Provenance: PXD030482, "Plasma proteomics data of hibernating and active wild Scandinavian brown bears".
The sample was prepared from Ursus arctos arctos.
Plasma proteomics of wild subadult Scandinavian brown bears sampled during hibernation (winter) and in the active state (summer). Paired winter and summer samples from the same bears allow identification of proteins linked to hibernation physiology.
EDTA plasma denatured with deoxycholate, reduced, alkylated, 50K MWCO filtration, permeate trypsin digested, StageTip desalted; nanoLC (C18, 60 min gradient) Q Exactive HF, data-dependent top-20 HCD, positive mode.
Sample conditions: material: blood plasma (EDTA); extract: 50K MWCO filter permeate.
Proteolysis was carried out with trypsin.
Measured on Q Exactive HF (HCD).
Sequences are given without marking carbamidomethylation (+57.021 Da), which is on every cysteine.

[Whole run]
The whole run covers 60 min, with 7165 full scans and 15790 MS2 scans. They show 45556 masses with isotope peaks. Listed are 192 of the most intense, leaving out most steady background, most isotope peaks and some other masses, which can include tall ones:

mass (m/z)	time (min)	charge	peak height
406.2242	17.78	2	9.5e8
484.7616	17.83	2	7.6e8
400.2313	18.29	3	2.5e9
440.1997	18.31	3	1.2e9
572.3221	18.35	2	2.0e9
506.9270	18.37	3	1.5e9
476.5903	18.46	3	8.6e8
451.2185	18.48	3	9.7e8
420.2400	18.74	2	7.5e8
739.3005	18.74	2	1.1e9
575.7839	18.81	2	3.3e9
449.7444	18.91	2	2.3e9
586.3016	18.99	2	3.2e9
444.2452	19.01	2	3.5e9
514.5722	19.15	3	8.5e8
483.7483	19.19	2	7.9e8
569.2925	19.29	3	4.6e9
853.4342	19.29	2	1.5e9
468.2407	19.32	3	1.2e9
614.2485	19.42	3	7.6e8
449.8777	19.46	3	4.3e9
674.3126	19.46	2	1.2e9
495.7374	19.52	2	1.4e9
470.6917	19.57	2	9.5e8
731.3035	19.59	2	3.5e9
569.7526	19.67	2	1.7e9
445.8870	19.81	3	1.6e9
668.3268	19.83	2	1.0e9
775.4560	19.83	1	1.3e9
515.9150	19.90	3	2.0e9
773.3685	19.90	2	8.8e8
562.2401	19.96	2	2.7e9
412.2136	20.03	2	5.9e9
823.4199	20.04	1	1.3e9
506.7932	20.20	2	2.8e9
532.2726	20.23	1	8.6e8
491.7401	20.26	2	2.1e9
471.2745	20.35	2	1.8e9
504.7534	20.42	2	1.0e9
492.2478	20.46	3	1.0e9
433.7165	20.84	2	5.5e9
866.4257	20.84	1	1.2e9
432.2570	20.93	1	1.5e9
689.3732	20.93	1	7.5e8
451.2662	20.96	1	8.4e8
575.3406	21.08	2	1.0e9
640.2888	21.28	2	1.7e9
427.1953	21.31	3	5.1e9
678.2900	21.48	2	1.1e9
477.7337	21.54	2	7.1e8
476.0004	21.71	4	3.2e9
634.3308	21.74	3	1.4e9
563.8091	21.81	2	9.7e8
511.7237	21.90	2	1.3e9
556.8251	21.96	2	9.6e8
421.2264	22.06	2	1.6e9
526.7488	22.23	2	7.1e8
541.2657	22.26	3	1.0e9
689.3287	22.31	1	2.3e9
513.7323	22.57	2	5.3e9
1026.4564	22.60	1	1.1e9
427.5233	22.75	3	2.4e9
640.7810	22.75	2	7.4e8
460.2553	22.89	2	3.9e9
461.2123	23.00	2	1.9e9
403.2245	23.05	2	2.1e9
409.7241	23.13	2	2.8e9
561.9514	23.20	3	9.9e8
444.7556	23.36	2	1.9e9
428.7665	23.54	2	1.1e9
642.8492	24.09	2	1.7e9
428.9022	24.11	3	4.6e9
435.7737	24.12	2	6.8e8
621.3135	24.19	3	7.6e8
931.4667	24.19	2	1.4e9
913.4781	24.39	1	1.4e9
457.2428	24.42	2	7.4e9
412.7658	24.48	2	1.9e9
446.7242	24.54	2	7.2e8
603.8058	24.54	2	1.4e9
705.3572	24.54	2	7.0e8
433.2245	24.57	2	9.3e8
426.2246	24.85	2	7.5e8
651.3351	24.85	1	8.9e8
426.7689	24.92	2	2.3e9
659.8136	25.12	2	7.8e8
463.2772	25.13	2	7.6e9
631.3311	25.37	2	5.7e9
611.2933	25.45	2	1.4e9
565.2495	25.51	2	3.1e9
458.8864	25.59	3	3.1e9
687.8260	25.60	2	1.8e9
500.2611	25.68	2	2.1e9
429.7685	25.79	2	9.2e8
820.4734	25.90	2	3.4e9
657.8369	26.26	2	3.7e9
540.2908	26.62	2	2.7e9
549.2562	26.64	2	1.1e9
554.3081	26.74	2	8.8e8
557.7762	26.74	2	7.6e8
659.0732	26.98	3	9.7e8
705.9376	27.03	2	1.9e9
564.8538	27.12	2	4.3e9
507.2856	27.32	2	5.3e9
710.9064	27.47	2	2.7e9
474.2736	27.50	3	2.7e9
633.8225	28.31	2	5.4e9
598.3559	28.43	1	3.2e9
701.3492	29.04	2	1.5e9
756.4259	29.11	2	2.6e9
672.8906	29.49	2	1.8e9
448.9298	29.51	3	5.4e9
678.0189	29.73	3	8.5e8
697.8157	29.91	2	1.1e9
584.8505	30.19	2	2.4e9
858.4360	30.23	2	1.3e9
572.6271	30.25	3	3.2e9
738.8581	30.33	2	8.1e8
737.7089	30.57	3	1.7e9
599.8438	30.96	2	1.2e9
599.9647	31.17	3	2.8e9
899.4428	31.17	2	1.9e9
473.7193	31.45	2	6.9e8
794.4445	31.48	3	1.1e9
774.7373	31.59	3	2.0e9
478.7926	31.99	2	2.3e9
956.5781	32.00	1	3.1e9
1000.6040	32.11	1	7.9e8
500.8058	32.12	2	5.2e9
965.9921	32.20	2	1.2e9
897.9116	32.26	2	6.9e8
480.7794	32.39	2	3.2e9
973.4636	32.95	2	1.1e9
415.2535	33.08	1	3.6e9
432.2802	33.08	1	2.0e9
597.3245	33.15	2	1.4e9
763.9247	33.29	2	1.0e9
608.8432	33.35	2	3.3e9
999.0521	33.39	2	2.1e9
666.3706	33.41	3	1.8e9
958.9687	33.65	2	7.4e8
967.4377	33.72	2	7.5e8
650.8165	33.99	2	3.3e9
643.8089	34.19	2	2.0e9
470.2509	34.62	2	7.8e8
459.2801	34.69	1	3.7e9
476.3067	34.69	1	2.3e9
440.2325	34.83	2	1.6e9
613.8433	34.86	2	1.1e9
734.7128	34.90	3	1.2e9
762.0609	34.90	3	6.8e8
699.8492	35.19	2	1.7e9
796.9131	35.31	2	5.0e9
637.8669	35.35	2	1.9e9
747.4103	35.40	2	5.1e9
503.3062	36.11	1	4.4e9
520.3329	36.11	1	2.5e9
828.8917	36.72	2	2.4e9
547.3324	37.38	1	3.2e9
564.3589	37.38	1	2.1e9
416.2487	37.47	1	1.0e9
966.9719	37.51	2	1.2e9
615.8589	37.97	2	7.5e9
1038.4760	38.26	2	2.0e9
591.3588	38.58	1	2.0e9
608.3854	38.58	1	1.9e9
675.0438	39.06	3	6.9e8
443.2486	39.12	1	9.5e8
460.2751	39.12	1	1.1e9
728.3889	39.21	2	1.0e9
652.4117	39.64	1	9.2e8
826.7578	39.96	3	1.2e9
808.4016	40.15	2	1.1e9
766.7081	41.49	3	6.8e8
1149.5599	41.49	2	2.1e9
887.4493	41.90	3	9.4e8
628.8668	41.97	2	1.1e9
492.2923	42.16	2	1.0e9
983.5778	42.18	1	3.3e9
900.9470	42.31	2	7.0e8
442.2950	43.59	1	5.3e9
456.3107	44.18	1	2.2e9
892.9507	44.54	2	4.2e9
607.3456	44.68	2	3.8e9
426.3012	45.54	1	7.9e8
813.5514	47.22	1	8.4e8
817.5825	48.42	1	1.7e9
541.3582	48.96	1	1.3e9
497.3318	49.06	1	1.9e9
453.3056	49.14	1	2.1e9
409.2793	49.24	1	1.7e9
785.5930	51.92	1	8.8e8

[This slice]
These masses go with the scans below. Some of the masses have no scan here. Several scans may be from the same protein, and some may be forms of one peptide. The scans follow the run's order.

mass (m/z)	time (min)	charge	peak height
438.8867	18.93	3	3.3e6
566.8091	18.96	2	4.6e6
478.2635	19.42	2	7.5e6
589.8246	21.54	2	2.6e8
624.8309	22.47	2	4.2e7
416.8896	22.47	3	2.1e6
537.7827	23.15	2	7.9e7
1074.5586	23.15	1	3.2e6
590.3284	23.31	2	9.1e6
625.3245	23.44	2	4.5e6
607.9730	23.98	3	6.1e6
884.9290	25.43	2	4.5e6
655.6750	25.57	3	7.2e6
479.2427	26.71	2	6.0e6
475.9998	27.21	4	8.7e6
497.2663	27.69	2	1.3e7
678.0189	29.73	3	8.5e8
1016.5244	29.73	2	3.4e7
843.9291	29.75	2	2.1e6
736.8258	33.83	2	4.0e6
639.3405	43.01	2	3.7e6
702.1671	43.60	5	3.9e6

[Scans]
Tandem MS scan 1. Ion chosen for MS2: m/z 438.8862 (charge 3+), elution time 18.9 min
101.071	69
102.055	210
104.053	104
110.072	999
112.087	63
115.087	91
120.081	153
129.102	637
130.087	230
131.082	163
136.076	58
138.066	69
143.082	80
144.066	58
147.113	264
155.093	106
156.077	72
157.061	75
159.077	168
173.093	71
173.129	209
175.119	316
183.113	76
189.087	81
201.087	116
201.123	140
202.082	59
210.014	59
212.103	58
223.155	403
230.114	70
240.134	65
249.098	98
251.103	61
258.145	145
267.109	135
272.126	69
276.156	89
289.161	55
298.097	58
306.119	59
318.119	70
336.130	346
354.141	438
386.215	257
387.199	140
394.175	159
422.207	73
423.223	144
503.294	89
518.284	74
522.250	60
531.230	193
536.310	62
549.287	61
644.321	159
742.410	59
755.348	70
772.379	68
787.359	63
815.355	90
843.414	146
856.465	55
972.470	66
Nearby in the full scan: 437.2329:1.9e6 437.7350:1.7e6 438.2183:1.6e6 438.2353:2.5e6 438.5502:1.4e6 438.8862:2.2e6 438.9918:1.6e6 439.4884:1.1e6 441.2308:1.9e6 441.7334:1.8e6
Putative IDs:
1) LSAAEAQLHCSK - 99%
Protein: Complement component C1q receptor (CD93, A0A452QDQ9, Ursus americanus)
Peaks accounted for: 147.113 is y1 | 394.175 is y3 | 531.230 is y4 | 644.321 is y5 | 772.379 is y6 | 843.414 is y7 | 422.207 is y7 2+ | 972.470 is y8 | 522.250 is y9 2+ | 201.123 is b2 | 129.102 is y1-H2O | 130.087 is y1-NH3 | 755.348 is y6-NH3 | 183.113 is b2-H2O | 173.129 is a2 | 212.103 is SAA-H2O internal | 230.114 is SAA internal | 272.126 is AAE internal | 101.071 is imm(Q) | 102.055 is imm(E) | 110.072 is imm(H)

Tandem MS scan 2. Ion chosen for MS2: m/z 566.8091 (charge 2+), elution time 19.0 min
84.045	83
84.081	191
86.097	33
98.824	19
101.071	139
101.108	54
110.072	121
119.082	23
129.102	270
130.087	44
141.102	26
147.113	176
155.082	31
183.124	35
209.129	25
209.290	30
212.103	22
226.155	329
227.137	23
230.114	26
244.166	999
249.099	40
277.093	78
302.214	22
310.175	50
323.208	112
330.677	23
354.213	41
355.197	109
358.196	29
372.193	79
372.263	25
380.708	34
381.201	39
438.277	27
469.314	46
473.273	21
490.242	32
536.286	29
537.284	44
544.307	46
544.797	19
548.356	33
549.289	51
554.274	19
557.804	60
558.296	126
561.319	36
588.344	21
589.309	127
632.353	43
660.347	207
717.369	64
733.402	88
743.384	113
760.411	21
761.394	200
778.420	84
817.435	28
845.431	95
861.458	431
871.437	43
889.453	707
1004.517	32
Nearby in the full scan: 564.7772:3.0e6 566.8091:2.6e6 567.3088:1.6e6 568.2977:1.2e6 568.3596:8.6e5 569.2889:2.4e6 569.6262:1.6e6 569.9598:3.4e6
Putative IDs:
1) [Delta:H(2)C(2)]-RGYSVATQPK - 75%
Protein: Pentraxin family member (APCS, A0A452RBJ4, Ursus americanus), if the peptide is right
Peaks accounted for: 147.113 is y1 | 244.166 is y2 | 473.273 is y4 | 544.307 is y5 | 183.124 is b1 | 490.242 is b4 | 589.309 is b5 | 660.347 is b6 | 330.677 is b6 2+ | 761.394 is b7 | 381.201 is b7 2+ | 889.453 is b8 | 129.102 is y1-H2O | 130.087 is y1-NH3 | 226.155 is y2-H2O | 227.137 is y2-NH3 | 354.213 is y3-H2O | 355.197 is y3-NH3 | 743.384 is b7-H2O | 372.193 is b7-H2O 2+ | 871.437 is b8-H2O | 632.353 is a6 | 733.402 is a7 | 861.458 is a8 | 557.804 is prec-H2O 2+ | 558.296 is prec-NH3 2+ | 212.103 is TQ-H2O internal | 230.114 is TQ internal | 84.045 is imm(Q-NH3) | 84.081 is imm(K-NH3) | 101.071 is imm(Q) | 101.108 is imm(K)

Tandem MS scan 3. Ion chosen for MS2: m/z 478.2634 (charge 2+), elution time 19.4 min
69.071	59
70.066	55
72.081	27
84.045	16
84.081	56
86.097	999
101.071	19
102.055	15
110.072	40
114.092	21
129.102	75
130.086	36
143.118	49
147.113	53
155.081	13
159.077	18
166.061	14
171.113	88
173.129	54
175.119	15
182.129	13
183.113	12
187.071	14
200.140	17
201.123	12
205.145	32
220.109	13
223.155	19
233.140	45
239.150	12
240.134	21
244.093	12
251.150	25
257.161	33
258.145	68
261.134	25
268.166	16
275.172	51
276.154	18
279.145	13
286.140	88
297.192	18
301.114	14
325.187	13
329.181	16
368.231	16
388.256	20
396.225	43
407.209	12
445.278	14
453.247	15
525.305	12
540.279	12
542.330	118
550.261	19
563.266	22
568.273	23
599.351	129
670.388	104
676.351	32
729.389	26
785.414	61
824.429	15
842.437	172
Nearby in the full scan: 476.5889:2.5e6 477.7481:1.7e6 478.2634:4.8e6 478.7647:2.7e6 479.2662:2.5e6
Putative IDs:
1) IGDAGPGLQK - 99%
Protein: Carbonic anhydrase (CA2, A0A8M1FJ13, Ursus maritimus)
Peaks accounted for: 147.113 is y1 | 275.172 is y2 | 388.256 is y3 | 445.278 is y4 | 542.330 is y5 | 599.351 is y6 | 670.388 is y7 | 785.414 is y8 | 842.437 is y9 | 171.113 is b2 | 286.140 is b3 | 568.273 is b7 | 129.102 is y1-H2O | 130.086 is y1-NH3 | 257.161 is y2-H2O | 525.305 is y5-NH3 | 824.429 is y9-H2O | 550.261 is b7-H2O | 143.118 is a2 | 258.145 is a3 | 540.279 is a7 | 155.081 is GP internal | 159.077 is DA-CO internal | 187.071 is DA internal | 244.093 is GDA internal | 268.166 is PGL internal | 301.114 is GDAG internal | 325.187 is GPGL internal | 396.225 is PGLQ internal | 70.066 is imm(P) | 84.045 is imm(Q-NH3) | 84.081 is imm(K-NH3) | 86.097 is imm(L/I) | 101.071 is imm(Q)

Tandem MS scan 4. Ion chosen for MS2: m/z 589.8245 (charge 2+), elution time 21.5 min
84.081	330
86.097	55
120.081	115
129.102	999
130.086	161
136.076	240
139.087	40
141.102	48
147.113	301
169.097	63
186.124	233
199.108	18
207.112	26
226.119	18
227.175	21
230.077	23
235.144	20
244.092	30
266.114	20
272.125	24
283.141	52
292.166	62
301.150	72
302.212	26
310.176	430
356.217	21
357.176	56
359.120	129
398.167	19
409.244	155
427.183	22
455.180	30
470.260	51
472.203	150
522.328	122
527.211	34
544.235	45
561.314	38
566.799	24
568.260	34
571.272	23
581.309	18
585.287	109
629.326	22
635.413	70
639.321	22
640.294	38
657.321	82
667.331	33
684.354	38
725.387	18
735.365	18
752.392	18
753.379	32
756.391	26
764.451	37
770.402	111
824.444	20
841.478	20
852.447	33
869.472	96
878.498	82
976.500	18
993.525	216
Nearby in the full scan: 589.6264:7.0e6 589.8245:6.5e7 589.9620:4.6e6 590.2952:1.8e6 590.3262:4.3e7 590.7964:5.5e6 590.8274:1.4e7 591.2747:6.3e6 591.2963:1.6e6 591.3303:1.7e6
Putative IDs:
1) GKDNEILVYK - 99%
Protein: Pentraxin family member (APCS, A0A452RBJ4, Ursus americanus)
Peaks accounted for: 147.113 is y1 | 310.176 is y2 | 409.244 is y3 | 522.328 is y4 | 635.413 is y5 | 764.451 is y6 | 878.498 is y7 | 993.525 is y8 | 561.314 is y9 2+ | 186.124 is b2 | 301.150 is b3 | 544.235 is b5 | 657.321 is b6 | 770.402 is b7 | 869.472 is b8 | 129.102 is y1-H2O | 130.086 is y1-NH3 | 292.166 is y2-H2O | 976.500 is y8-NH3 | 169.097 is b2-NH3 | 283.141 is b3-H2O | 398.167 is b4-NH3 | 527.211 is b5-NH3 | 640.294 is b6-NH3 | 752.392 is b7-H2O | 753.379 is b7-NH3 | 852.447 is b8-NH3 | 629.326 is a6 | 841.478 is a8 | 581.309 is prec-NH3 2+ | 227.175 is IL internal | 230.077 is DN internal | 244.092 is NE internal | 356.217 is EIL internal | 357.176 is NEI internal | 359.120 is DNE internal | 470.260 is NEIL internal | 472.203 is DNEI internal | 84.081 is imm(K-NH3) | 86.097 is imm(L/I) | 136.076 is imm(Y)

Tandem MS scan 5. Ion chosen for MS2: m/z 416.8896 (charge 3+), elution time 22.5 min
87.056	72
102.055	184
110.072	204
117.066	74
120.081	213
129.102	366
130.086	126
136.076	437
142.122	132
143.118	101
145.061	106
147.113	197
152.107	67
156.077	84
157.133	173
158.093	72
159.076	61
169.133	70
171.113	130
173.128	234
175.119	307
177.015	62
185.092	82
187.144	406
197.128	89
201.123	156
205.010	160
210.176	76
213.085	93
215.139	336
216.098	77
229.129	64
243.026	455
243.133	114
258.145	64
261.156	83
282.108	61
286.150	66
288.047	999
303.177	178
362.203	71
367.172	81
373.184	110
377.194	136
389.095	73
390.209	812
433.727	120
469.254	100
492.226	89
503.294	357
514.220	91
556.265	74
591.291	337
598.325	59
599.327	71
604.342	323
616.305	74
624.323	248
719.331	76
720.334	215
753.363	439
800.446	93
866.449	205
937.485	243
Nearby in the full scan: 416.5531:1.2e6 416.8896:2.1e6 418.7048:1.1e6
Putative IDs:
1) SGNTATLTISGAR - 99%
Protein: Ig-like domain-containing protein (A0A452QLV6, Ursus americanus)
Peaks accounted for: 175.119 is y1 | 303.177 is y3 | 390.209 is y4 | 503.294 is y5 | 604.342 is y6 | 145.061 is b2 | 158.093 is y1-NH3 | 229.129 is y2-NH3 | 286.150 is y3-NH3 | 373.184 is y4-NH3 | 514.220 is b6-H2O | 117.066 is a2 | 216.098 is SGA internal | 258.145 is ISG internal | 87.056 is imm(N)
Probably mixed in: LTVAIETRPGGH/3 at m/z 417.57, with 156.077 is y1 | 215.139 is b2 | 367.172 is y4 | 624.323 is y6 | 753.363 is y7 | 866.449 is y8 | 937.485 is y9

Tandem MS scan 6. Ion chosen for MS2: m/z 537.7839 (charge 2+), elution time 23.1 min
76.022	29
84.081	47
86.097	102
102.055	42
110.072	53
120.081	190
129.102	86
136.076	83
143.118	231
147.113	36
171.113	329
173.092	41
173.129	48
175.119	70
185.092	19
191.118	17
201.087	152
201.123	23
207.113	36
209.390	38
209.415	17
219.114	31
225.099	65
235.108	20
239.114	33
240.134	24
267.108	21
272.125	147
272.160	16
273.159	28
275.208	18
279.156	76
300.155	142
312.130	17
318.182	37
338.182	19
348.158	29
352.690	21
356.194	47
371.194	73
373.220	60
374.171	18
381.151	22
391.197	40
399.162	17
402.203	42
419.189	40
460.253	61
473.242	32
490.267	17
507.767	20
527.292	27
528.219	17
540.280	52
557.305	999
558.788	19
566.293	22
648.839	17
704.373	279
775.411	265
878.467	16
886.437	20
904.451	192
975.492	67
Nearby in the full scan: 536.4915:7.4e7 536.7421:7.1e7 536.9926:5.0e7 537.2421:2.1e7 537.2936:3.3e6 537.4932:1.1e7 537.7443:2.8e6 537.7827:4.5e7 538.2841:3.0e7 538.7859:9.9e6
Putative IDs:
1) VAEAFPSPTR - 99%
Protein: Pentraxin family member (APCS, A0A452RBJ4, Ursus americanus)
Peaks accounted for: 175.119 is y1 | 373.220 is y3 | 460.253 is y4 | 557.305 is y5 | 279.156 is y5 2+ | 704.373 is y6 | 352.690 is y6 2+ | 775.411 is y7 | 904.451 is y8 | 975.492 is y9 | 171.113 is b2 | 300.155 is b3 | 371.194 is b4 | 356.194 is y3-NH3 | 540.280 is y5-NH3 | 886.437 is y8-H2O | 143.118 is a2 | 272.160 is a3 | 173.092 is AE-CO internal | 185.092 is PS internal | 191.118 is AF-CO internal | 201.087 is AE internal | 219.114 is AF internal | 272.125 is AEA internal | 348.158 is EAF internal | 102.055 is imm(E) | 120.081 is imm(F)

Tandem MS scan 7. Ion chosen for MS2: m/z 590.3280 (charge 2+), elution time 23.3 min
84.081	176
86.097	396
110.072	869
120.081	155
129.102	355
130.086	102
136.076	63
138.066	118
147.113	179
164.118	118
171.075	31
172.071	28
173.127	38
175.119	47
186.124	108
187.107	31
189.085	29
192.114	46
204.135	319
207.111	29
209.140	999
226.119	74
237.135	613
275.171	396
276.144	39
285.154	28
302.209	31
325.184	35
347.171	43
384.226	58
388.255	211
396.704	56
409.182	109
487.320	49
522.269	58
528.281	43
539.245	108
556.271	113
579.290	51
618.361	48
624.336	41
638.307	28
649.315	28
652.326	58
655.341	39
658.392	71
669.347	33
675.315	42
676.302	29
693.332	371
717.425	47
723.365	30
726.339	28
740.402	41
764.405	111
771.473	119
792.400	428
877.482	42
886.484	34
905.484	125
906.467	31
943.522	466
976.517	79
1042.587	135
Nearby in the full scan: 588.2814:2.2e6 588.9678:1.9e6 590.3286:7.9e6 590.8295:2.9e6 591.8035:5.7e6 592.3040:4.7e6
Putative IDs:
1) HVGDLGNVIAGK - 99%
Protein: Superoxide dismutase [Cu-Zn] (SOD1, A0A452QYE4, Ursus americanus)
Peaks accounted for: 147.113 is y1 | 204.135 is y2 | 275.171 is y3 | 388.255 is y4 | 487.320 is y5 | 658.392 is y7 | 771.473 is y8 | 943.522 is y10 | 1042.587 is y11 | 237.135 is b2 | 409.182 is b4 | 522.269 is b5 | 579.290 is b6 | 693.332 is b7 | 347.171 is b7 2+ | 792.400 is b8 | 396.704 is b8 2+ | 905.484 is b9 | 976.517 is b10 | 129.102 is y1-H2O | 130.086 is y1-NH3 | 186.124 is y2-H2O | 187.107 is y2-NH3 | 276.144 is b3-H2O | 675.315 is b7-H2O | 676.302 is b7-NH3 | 209.140 is a2 | 764.405 is a8 | 172.071 is GN internal | 285.154 is LGN internal | 384.226 is LGNV internal | 84.081 is imm(K-NH3) | 86.097 is imm(L/I) | 110.072 is imm(H)

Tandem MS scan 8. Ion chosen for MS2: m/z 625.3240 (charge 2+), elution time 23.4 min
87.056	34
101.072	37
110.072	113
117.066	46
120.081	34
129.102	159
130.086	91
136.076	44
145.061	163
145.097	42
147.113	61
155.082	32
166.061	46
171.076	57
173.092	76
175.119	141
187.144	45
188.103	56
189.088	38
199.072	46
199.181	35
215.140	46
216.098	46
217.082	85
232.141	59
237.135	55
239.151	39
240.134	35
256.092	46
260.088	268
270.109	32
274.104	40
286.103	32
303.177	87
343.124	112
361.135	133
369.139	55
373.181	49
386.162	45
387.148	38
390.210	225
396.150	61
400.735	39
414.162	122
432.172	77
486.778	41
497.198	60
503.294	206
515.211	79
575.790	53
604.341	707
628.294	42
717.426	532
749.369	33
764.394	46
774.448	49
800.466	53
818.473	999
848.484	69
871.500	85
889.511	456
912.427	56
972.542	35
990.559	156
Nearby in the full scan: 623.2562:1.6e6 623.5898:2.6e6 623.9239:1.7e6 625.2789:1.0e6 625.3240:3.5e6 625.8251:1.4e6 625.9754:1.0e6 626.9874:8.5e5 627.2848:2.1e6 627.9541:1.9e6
Against scan 5, this peptide measures about 0.99 Da heavier. Shared peaks include scan 5's b2, y1, y3, y4, y5 and y6.
Putative IDs:
1) SGN[Deamidated]TATLTISGAR - 98%
Protein: Ig-like domain-containing protein (A0A452QLV6, Ursus americanus)
Peaks accounted for: 175.119 is y1 | 303.177 is y3 | 390.210 is y4 | 503.294 is y5 | 604.341 is y6 | 717.426 is y7 | 818.473 is y8 | 889.511 is y9 | 990.559 is y10 | 145.061 is b2 | 260.088 is b3 | 361.135 is b4 | 432.172 is b5 | 373.181 is y4-NH3 | 800.466 is y8-H2O | 400.735 is y8-H2O 2+ | 871.500 is y9-H2O | 972.542 is y10-H2O | 486.778 is y10-H2O 2+ | 343.124 is b4-H2O | 414.162 is b5-H2O | 515.211 is b6-H2O | 628.294 is b7-H2O | 117.066 is a2 | 145.097 is TA-CO internal | 155.082 is TA-H2O internal | 173.092 is TA internal | 187.144 is TL-CO internal | 189.088 is N[Deamidated]T-CO internal | 199.072 is N[Deamidated]T-H2O internal | 215.140 is TL internal | 216.098 is SGA internal | 217.082 is N[Deamidated]T internal | 256.092 is GN[Deamidated]T-H2O internal | 274.104 is GN[Deamidated]T internal

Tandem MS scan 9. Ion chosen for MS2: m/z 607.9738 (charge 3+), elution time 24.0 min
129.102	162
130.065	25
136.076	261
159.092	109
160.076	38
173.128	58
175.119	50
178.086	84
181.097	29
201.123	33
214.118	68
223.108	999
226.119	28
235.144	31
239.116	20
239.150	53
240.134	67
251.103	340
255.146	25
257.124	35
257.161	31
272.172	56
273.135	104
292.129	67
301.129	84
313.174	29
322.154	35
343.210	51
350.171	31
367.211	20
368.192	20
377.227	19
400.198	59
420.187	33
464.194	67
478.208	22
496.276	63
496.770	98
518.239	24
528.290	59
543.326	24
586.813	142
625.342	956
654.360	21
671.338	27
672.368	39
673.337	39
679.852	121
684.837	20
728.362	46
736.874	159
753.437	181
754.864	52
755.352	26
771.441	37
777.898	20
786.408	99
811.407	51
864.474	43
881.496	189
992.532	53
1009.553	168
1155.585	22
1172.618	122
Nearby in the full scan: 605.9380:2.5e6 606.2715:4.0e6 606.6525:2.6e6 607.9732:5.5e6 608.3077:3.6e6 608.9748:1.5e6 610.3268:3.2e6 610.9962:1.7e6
Putative IDs:
1) SYVNWYQQKPGQAPR - 99%
Protein: Ig-like domain-containing protein (A0A452SNV2, Ursus americanus)
Peaks accounted for: 175.119 is y1 | 272.172 is y2 | 343.210 is y3 | 528.290 is y5 | 625.342 is y6 | 313.174 is y6 2+ | 753.437 is y7 | 881.496 is y8 | 1009.553 is y9 | 1172.618 is y10 | 586.813 is y10 2+ | 679.852 is y11 2+ | 736.874 is y12 2+ | 786.408 is y13 2+ | 251.103 is b2 | 350.171 is b3 | 255.146 is y2-NH3 | 864.474 is y8-NH3 | 992.532 is y9-NH3 | 496.770 is y9-NH3 2+ | 1155.585 is y10-NH3 | 671.338 is y11-NH3 2+ | 728.362 is y12-NH3 2+ | 777.898 is y13-NH3 2+ | 223.108 is a2 | 214.118 is VN internal | 257.124 is QQ internal | 257.161 is QK internal | 273.135 is NW-CO internal | 292.129 is YQ internal | 301.129 is NW internal | 400.198 is VNW internal | 420.187 is YQQ internal | 464.194 is NWY internal | 478.208 is WYQ internal | 136.076 is imm(Y) | 159.092 is imm(W)

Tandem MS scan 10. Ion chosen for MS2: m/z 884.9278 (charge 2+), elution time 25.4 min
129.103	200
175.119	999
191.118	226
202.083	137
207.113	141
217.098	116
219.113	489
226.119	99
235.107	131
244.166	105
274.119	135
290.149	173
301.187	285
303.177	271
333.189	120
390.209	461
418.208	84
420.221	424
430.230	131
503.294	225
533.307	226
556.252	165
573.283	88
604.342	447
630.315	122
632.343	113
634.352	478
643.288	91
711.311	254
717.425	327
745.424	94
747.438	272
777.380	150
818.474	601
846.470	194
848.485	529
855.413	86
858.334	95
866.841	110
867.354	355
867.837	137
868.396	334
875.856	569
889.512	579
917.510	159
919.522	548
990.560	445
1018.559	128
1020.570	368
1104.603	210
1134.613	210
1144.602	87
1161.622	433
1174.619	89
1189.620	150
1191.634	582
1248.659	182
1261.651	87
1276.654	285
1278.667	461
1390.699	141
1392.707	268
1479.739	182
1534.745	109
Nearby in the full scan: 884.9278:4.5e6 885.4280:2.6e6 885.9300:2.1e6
Relative to scan 5, the neutral mass is about 520.19 Da heavier. Shared peaks include scan 5's y1, y3, y4, y5 and y6.
Putative IDs:
1) FSGSNS[Formyl]GNTATLTISGAR - 80%
2) FSGS[Formyl]NSGNTATLTISGAR - 10%
Localization is not certain.
Protein: Ig-like domain-containing protein (A0A452QLV6, Ursus americanus)
Peaks accounted for, taking the likeliest candidate: 175.119 is y1 | 303.177 is y3 | 390.209 is y4 | 503.294 is y5 | 604.342 is y6 | 717.425 is y7 | 818.474 is y8 | 889.512 is y9 | 990.560 is y10 | 1104.603 is y11 | 1161.622 is y12 | 1276.654 is y13 | 1390.699 is y14 | 1534.745 is y16 | 235.107 is b2 | 1144.602 is y12-NH3 | 630.315 is y13-NH3 2+ | 217.098 is b2-H2O | 274.119 is b3-H2O | 207.113 is a2

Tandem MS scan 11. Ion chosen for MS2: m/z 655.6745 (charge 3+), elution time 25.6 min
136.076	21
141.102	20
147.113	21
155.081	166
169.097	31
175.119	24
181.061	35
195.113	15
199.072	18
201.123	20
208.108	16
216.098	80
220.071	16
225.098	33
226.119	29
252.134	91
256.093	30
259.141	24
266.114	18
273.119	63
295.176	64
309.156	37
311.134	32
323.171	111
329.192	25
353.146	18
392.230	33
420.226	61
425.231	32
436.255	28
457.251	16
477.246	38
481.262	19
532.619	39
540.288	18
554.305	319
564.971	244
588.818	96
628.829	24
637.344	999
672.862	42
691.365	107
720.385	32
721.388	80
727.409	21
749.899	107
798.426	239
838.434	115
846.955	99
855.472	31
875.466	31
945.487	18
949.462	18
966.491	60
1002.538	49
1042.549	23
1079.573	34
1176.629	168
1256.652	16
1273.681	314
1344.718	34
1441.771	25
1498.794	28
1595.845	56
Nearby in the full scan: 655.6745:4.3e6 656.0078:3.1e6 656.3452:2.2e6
Putative IDs:
1) SQGPPGPAPPLQFHPQGPR - 99%
Protein: Amine oxidase (AOC3, A0A384CYK7, Ursus maritimus)
Peaks accounted for: 175.119 is y1 | 329.192 is y3 | 457.251 is y4 | 554.305 is y5 | 691.365 is y6 | 838.434 is y7 | 966.491 is y8 | 1079.573 is y9 | 540.288 is y9 2+ | 1176.629 is y10 | 588.818 is y10 2+ | 1273.681 is y11 | 637.344 is y11 2+ | 1344.718 is y12 | 672.862 is y12 2+ | 1441.771 is y13 | 721.388 is y13 2+ | 1498.794 is y14 | 749.899 is y14 2+ | 1595.845 is y15 | 798.426 is y15 2+ | 846.955 is y16 2+ | 564.971 is y16 3+ | 875.466 is y17 2+ | 216.098 is b2 | 273.119 is b3 | 949.462 is y8-NH3 | 628.829 is y11-NH3 2+ | 199.072 is b2-NH3 | 256.093 is b3-NH3 | 353.146 is b4-NH3 | 1256.652 is b13-H2O | 141.102 is PA-CO internal | 155.081 is GP internal | 169.097 is PA internal | 195.113 is PP internal | 226.119 is PQ internal | 252.134 is GPP internal | 309.156 is GPPG internal | 323.171 is PGPA internal | 420.226 is PPGPA internal | 436.255 is PPLQ internal | 720.385 is PPLQFH internal

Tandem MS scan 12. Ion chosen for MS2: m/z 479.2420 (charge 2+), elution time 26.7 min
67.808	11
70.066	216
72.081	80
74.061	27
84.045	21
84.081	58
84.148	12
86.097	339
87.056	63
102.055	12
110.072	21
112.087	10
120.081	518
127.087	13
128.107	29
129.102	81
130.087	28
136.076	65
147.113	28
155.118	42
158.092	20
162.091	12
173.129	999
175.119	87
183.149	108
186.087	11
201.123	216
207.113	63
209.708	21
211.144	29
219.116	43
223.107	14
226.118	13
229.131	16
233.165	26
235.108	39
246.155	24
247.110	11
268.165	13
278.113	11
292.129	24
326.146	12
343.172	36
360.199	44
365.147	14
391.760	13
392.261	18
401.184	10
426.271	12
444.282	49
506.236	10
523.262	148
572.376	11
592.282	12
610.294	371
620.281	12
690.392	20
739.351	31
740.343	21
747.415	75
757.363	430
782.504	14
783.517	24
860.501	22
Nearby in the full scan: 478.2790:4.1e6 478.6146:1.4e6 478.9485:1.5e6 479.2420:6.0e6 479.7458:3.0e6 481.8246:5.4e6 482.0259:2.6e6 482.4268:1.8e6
Putative IDs:
1) SLFSYNAR - 99%
Protein: Pentraxin family member (APCS, A0A452RBJ4, Ursus americanus)
Peaks accounted for: 175.119 is y1 | 246.155 is y2 | 360.199 is y3 | 523.262 is y4 | 610.294 is y5 | 757.363 is y6 | 201.123 is b2 | 158.092 is y1-NH3 | 229.131 is y2-NH3 | 343.172 is y3-NH3 | 506.236 is y4-NH3 | 592.282 is y5-H2O | 739.351 is y6-H2O | 740.343 is y6-NH3 | 173.129 is a2 | 186.087 is NA internal | 207.113 is FS-CO internal | 235.108 is FS internal | 278.113 is YN internal | 365.147 is SYN internal | 86.097 is imm(L/I) | 87.056 is imm(N) | 112.087 is imm(R-NH3) | 120.081 is imm(F) | 136.076 is imm(Y)

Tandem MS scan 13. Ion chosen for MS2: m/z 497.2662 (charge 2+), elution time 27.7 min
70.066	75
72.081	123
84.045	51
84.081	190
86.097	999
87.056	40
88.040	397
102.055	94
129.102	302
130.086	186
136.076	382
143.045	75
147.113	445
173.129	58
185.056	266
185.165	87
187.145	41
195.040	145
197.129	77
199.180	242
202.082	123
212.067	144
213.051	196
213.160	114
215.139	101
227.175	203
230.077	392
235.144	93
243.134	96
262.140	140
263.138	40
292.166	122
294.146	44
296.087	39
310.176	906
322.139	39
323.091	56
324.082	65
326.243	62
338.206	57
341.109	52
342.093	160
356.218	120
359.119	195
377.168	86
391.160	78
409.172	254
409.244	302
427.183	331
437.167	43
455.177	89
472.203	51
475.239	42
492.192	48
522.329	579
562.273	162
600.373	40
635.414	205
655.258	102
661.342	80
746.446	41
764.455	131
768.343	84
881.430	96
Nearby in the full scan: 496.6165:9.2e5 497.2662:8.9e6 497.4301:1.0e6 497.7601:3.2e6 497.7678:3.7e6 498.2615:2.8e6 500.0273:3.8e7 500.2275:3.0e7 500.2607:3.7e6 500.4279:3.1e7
Compared with scan 4, the neutral mass is about 185.12 Da lighter. The peaks in common include scan 4's y1, y2, y3, y4, y5 and y6. Moved by the same mass: that scan's b5 to 359.119 (b3 here), b6 to 472.203 (b4 here).
Putative IDs:
1) DNEILVYK - 99%
Protein: Pentraxin family member (APCS, A0A452RBJ4, Ursus americanus)
Peaks accounted for: 147.113 is y1 | 310.176 is y2 | 409.244 is y3 | 522.329 is y4 | 635.414 is y5 | 764.455 is y6 | 230.077 is b2 | 359.119 is b3 | 472.203 is b4 | 129.102 is y1-H2O | 130.086 is y1-NH3 | 292.166 is y2-H2O | 746.446 is y6-H2O | 212.067 is b2-H2O | 213.051 is b2-NH3 | 341.109 is b3-H2O | 342.093 is b3-NH3 | 455.177 is b4-NH3 | 88.040 is a1 | 202.082 is a2 | 185.165 is LV-CO internal | 199.180 is IL-CO internal | 213.160 is LV internal | 215.139 is EI-CO internal | 227.175 is IL internal | 235.144 is VY-CO internal | 243.134 is EI internal | 263.138 is VY internal | 326.243 is ILV internal | 338.206 is EIL-H2O internal | 356.218 is EIL internal | 72.081 is imm(V) | 84.045 is imm(E-H2O) | 84.081 is imm(K-NH3) | 86.097 is imm(L/I) | 87.056 is imm(N) | 102.055 is imm(E) | 136.076 is imm(Y)
Probably mixed in: IGYVSGWGR/2 at m/z 497.76, with 475.239 is y4 | 562.273 is y5 | 661.342 is y6 | 881.430 is y8

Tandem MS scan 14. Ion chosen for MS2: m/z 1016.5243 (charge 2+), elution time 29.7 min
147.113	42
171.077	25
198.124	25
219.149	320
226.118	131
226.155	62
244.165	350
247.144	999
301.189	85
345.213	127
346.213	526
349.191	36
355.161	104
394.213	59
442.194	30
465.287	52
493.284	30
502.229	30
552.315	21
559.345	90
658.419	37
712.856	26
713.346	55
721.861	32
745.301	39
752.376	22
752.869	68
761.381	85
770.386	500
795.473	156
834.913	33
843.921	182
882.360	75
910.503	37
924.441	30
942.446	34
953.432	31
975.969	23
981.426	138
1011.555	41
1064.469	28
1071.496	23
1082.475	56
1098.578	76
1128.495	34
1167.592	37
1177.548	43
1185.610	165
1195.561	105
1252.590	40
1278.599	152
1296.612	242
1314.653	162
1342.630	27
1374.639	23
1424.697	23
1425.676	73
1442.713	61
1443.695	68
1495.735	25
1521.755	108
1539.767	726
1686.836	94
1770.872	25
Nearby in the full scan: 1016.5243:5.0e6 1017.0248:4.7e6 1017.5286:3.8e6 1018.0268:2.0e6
Putative IDs:
1) VFVFPQESSTDHVTLTPK - 99%
Protein: Pentraxin family member (APCS, A0A452RBJ4, Ursus americanus)
Peaks accounted for: 147.113 is y1 | 244.165 is y2 | 345.213 is y3 | 559.345 is y5 | 658.419 is y6 | 795.473 is y7 | 910.503 is y8 | 1011.555 is y9 | 1098.578 is y10 | 1185.610 is y11 | 1314.653 is y12 | 1442.713 is y13 | 721.861 is y13 2+ | 1539.767 is y14 | 770.386 is y14 2+ | 1686.836 is y15 | 843.921 is y15 2+ | 247.144 is b2 | 346.213 is b3 | 493.284 is b4 | 1374.639 is b12 | 226.155 is y2-H2O | 1167.592 is y11-H2O | 1424.697 is y13-H2O | 1425.676 is y13-NH3 | 712.856 is y13-H2O 2+ | 713.346 is y13-NH3 2+ | 1521.755 is y14-H2O | 761.381 is y14-H2O 2+ | 834.913 is y15-H2O 2+ | 1770.872 is b16-H2O | 219.149 is a2 | 465.287 is a4 | 198.124 is PQ-CO internal | 226.118 is PQ internal | 355.161 is PQE internal | 394.213 is FVF internal | 442.194 is PQES internal | 502.229 is FPQE internal

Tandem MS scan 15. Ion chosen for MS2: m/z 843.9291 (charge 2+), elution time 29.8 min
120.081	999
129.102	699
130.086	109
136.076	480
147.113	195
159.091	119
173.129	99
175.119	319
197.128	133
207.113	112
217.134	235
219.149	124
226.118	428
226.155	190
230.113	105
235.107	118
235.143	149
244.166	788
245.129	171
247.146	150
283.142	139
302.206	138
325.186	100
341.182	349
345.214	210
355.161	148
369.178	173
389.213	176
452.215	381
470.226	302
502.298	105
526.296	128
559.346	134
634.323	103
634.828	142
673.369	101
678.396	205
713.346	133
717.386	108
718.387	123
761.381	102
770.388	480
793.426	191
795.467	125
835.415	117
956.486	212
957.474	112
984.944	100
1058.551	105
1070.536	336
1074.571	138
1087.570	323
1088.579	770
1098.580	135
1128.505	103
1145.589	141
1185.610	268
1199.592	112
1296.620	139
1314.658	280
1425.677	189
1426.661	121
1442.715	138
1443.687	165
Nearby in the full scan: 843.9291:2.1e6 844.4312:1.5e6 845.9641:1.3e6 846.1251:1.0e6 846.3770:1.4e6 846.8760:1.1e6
Compared with scan 14, this peptide measures about 345.19 Da lighter. Recurring here: scan 14's y3, y5, y7, y10, y11, y12, y13 and y14 2+.
Putative IDs:
1) FPQESSTDHVTLTPK - 90%
Protein: Pentraxin family member (APCS, A0A452RBJ4, Ursus americanus)
Peaks accounted for: 147.113 is y1 | 244.166 is y2 | 345.214 is y3 | 559.346 is y5 | 795.467 is y7 | 1098.580 is y10 | 1185.610 is y11 | 1314.658 is y12 | 1442.715 is y13 | 770.388 is y14 2+ | 245.129 is b2 | 1128.505 is b10 | 1443.687 is b13 | 129.102 is y1-H2O | 130.086 is y1-NH3 | 226.155 is y2-H2O | 761.381 is y14-H2O 2+ | 1425.677 is b13-H2O | 1426.661 is b13-NH3 | 217.134 is a2 | 835.415 is prec-NH3 2+ | 355.161 is PQE internal | 120.081 is imm(F)

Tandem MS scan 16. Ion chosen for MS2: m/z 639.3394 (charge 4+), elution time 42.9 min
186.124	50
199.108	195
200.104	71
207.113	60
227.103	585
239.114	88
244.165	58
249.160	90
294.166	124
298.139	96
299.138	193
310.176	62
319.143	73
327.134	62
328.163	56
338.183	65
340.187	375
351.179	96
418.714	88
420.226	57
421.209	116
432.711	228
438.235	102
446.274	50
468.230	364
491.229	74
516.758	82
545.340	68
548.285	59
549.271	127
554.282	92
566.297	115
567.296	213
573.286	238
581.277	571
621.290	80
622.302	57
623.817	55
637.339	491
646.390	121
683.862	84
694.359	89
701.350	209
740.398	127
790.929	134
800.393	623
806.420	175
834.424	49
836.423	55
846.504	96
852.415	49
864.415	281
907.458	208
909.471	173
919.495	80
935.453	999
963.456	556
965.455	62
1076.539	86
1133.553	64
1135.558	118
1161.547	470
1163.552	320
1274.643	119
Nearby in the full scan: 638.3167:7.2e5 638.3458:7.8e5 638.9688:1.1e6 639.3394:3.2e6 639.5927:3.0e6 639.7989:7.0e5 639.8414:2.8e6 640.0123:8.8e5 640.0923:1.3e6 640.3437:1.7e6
Putative IDs:
1) ILQQGTEFDTLAETVLADRFER via the M+2 peak - 35%
Protein: Neurofibromin (NF1, A0A452RX91, Ursus americanus), if the peptide is right
Peaks accounted for: 1163.552 is y20 2+ | 1133.553 is b10

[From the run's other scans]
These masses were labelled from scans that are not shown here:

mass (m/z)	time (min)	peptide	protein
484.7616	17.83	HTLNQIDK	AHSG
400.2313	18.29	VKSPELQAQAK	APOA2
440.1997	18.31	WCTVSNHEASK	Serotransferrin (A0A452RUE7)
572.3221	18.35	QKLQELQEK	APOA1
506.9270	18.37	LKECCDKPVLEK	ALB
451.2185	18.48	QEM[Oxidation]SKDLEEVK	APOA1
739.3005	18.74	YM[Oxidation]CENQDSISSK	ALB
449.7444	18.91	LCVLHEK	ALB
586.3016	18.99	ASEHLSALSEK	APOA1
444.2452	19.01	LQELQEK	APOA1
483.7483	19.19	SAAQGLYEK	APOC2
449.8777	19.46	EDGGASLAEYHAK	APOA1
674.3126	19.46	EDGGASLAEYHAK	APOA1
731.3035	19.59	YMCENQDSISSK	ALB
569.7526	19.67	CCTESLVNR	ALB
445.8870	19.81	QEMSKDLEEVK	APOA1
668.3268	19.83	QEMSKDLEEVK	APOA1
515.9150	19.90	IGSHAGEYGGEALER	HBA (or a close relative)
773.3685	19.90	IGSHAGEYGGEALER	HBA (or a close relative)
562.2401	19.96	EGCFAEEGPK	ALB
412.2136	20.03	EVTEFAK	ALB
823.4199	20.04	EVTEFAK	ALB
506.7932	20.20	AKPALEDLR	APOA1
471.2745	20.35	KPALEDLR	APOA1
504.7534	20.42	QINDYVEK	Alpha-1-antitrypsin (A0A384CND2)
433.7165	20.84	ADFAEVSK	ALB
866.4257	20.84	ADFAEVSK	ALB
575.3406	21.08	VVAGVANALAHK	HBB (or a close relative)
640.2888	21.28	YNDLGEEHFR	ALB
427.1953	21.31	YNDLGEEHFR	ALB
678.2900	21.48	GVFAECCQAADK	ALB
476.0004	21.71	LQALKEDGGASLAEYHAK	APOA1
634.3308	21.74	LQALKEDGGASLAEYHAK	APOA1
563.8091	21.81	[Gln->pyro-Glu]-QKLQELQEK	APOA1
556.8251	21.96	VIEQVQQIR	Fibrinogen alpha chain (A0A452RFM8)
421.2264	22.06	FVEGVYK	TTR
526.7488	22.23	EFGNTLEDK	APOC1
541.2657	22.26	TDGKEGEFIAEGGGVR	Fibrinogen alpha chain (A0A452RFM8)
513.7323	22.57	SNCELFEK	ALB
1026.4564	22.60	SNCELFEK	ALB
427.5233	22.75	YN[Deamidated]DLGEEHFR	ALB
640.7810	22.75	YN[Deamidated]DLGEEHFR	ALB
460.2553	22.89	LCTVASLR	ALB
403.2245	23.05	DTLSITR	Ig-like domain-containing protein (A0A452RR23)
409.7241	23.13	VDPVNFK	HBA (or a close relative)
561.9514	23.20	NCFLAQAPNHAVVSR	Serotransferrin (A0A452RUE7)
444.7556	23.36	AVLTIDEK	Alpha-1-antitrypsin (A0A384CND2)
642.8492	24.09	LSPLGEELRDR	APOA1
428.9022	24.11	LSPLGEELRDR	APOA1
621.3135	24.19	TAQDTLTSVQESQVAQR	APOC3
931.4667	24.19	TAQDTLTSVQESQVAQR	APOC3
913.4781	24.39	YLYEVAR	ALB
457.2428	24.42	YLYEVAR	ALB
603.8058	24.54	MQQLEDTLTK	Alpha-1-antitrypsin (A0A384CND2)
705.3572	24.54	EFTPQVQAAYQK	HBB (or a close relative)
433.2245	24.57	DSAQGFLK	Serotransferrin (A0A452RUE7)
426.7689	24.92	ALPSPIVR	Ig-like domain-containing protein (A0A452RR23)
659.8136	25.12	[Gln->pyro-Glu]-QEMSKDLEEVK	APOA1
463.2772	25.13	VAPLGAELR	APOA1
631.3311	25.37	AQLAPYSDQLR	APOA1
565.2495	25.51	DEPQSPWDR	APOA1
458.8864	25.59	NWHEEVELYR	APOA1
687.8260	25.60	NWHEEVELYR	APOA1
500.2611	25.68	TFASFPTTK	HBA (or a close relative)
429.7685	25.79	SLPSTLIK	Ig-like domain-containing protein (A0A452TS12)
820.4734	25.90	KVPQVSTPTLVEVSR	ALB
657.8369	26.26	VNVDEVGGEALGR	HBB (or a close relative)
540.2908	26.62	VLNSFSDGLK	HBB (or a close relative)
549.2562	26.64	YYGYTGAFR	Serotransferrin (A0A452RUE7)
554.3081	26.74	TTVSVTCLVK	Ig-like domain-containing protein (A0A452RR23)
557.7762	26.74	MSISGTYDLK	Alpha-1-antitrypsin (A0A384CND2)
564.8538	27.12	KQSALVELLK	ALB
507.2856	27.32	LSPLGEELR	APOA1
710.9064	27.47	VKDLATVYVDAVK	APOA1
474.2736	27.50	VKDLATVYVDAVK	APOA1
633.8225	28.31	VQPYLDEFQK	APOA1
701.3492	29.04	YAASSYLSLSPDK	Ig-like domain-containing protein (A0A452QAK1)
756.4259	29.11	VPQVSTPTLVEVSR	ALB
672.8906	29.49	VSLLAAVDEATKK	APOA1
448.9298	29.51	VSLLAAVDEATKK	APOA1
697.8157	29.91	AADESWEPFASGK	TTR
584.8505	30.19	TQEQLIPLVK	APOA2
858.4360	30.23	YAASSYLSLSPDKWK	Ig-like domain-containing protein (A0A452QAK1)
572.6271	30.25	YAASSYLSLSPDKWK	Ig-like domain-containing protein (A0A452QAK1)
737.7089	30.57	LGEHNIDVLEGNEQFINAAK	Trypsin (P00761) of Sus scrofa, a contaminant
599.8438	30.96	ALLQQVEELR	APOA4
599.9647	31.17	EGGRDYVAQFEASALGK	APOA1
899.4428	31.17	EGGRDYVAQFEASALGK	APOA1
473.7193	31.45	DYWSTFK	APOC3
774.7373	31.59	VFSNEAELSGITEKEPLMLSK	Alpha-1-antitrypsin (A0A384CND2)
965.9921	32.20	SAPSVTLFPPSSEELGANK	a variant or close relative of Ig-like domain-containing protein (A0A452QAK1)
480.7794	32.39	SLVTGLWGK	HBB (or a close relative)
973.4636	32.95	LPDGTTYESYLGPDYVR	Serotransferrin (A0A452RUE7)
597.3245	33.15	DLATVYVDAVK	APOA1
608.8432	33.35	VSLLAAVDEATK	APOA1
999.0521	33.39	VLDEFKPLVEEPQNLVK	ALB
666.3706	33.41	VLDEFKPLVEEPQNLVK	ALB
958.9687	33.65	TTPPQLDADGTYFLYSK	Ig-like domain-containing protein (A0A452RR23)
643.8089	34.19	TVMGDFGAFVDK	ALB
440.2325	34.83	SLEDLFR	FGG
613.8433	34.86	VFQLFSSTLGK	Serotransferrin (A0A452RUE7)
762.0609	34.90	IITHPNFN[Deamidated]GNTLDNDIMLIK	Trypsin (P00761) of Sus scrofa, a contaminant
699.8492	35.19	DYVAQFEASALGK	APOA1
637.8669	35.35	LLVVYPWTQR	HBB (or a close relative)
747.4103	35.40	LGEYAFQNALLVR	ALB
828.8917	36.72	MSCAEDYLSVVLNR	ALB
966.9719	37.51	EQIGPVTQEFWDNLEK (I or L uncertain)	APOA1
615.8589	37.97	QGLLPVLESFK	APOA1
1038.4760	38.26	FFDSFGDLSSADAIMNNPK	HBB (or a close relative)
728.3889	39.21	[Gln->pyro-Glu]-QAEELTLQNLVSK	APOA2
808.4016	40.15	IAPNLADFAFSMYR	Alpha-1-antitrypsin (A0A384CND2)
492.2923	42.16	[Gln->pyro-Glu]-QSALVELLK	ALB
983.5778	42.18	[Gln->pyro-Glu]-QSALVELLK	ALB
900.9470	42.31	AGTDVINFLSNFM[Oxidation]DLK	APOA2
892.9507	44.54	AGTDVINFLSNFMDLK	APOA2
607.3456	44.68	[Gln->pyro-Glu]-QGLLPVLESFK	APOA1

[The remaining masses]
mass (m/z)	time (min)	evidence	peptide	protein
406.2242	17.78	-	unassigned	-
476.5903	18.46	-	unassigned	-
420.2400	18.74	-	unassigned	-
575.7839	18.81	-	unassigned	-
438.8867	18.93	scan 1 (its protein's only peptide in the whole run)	LSAAEAQLHCSK	CD93 (rests on one peptide)
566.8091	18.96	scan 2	[Delta:H(2)C(2)]-RGYSVATQPK (uncertain)	APCS, if the peptide is right
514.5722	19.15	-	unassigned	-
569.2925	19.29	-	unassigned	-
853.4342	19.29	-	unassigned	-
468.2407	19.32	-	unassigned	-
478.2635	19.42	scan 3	IGDAGPGLQK	CA2
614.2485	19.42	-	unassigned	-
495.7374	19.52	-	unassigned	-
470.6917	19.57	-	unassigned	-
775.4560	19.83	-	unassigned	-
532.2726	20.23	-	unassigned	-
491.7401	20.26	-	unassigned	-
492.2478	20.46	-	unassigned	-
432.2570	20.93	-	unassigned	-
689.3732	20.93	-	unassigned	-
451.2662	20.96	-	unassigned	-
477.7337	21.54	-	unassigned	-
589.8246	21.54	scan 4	GKDNEILVYK	APCS
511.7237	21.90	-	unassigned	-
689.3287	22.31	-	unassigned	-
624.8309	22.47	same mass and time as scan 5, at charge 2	SGNTATLTISGAR	Ig-like domain-containing protein (A0A452QLV6)
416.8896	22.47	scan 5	SGNTATLTISGAR	Ig-like domain-containing protein (A0A452QLV6)
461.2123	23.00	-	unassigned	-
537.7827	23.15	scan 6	VAEAFPSPTR	APCS
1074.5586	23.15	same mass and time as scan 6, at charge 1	VAEAFPSPTR	APCS
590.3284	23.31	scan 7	HVGDLGNVIAGK	SOD1
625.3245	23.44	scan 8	SGN[Deamidated]TATLTISGAR	Ig-like domain-containing protein (A0A452QLV6)
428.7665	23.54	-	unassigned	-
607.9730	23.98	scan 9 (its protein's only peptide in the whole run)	SYVNWYQQKPGQAPR	Ig-like domain-containing protein (A0A452SNV2) (rests on one peptide)
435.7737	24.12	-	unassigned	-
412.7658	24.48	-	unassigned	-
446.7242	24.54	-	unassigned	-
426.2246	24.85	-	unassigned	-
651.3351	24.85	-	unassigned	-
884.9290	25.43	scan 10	FSGSNS[Formyl]GNTATLTISGAR (site uncertain)	Ig-like domain-containing protein (A0A452QLV6)
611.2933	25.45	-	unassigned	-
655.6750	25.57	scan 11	SQGPPGPAPPLQFHPQGPR	AOC3
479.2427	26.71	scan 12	SLFSYNAR	APCS
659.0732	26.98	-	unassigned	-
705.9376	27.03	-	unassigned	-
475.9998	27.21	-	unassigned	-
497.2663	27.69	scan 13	DNEILVYK	APCS
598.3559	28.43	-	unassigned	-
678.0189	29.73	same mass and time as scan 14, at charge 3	VFVFPQESSTDHVTLTPK	APCS
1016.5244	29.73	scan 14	VFVFPQESSTDHVTLTPK	APCS
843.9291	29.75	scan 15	FPQESSTDHVTLTPK	APCS
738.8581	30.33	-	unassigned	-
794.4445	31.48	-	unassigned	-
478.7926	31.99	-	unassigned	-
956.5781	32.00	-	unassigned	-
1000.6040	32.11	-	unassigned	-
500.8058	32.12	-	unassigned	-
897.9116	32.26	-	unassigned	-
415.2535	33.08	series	likely an ethoxylated polymer, in a series 44.026 Da apart in neutral mass	-
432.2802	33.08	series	likely an ethoxylated polymer, in a series 44.026 Da apart in neutral mass	-
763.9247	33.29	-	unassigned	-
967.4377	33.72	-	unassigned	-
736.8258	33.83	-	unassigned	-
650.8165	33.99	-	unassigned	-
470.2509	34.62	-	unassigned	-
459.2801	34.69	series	likely an ethoxylated polymer, in a series 44.026 Da apart in neutral mass	-
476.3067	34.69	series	likely an ethoxylated polymer, in a series 44.026 Da apart in neutral mass	-
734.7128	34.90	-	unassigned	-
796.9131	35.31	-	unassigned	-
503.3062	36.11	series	likely an ethoxylated polymer, in a series 44.026 Da apart in neutral mass	-
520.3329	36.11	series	likely an ethoxylated polymer, in a series 44.026 Da apart in neutral mass	-
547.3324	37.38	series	likely an ethoxylated polymer, in a series 44.026 Da apart in neutral mass	-
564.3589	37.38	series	likely an ethoxylated polymer, in a series 44.026 Da apart in neutral mass	-
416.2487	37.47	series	likely an ethoxylated polymer, in a series 44.026 Da apart in neutral mass	-
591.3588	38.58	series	likely an ethoxylated polymer, in a series 44.026 Da apart in neutral mass	-
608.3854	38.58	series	likely an ethoxylated polymer, in a series 44.026 Da apart in neutral mass	-
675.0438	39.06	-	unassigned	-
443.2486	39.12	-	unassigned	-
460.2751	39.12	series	likely an ethoxylated polymer, in a series 44.026 Da apart in neutral mass	-
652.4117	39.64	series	likely an ethoxylated polymer, in a series 44.026 Da apart in neutral mass	-
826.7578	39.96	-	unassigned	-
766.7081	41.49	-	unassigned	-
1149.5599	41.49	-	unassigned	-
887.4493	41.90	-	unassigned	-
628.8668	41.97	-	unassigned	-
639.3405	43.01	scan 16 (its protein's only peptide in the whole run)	ILQQGTEFDTLAETVLADRFER via the M+2 peak (only a guess)	NF1, if the peptide is right (rests on one peptide)
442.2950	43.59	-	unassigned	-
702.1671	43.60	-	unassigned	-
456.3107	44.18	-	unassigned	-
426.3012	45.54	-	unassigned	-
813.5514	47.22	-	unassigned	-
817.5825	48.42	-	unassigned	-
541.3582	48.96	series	likely an ethoxylated polymer, in a series 44.026 Da apart in neutral mass	-
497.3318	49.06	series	likely an ethoxylated polymer, in a series 44.026 Da apart in neutral mass	-
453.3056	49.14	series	likely an ethoxylated polymer, in a series 44.026 Da apart in neutral mass	-
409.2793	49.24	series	likely an ethoxylated polymer, in a series 44.026 Da apart in neutral mass	-
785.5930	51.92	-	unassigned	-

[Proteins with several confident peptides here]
- Scans 4, 6, 12, 13, 14 and 15: 6 peptides of Pentraxin family member (APCS, A0A452RBJ4, Ursus americanus). These scans cover residues 27-44, 67-84 and 103-112 of its 224 residues. Scan 2 may belong here too.
- Scans 5, 8 and 10: 2 peptides of Ig-like domain-containing protein (A0A452QLV6, Ursus americanus). These scans cover residues 63-80 of its 106 residues.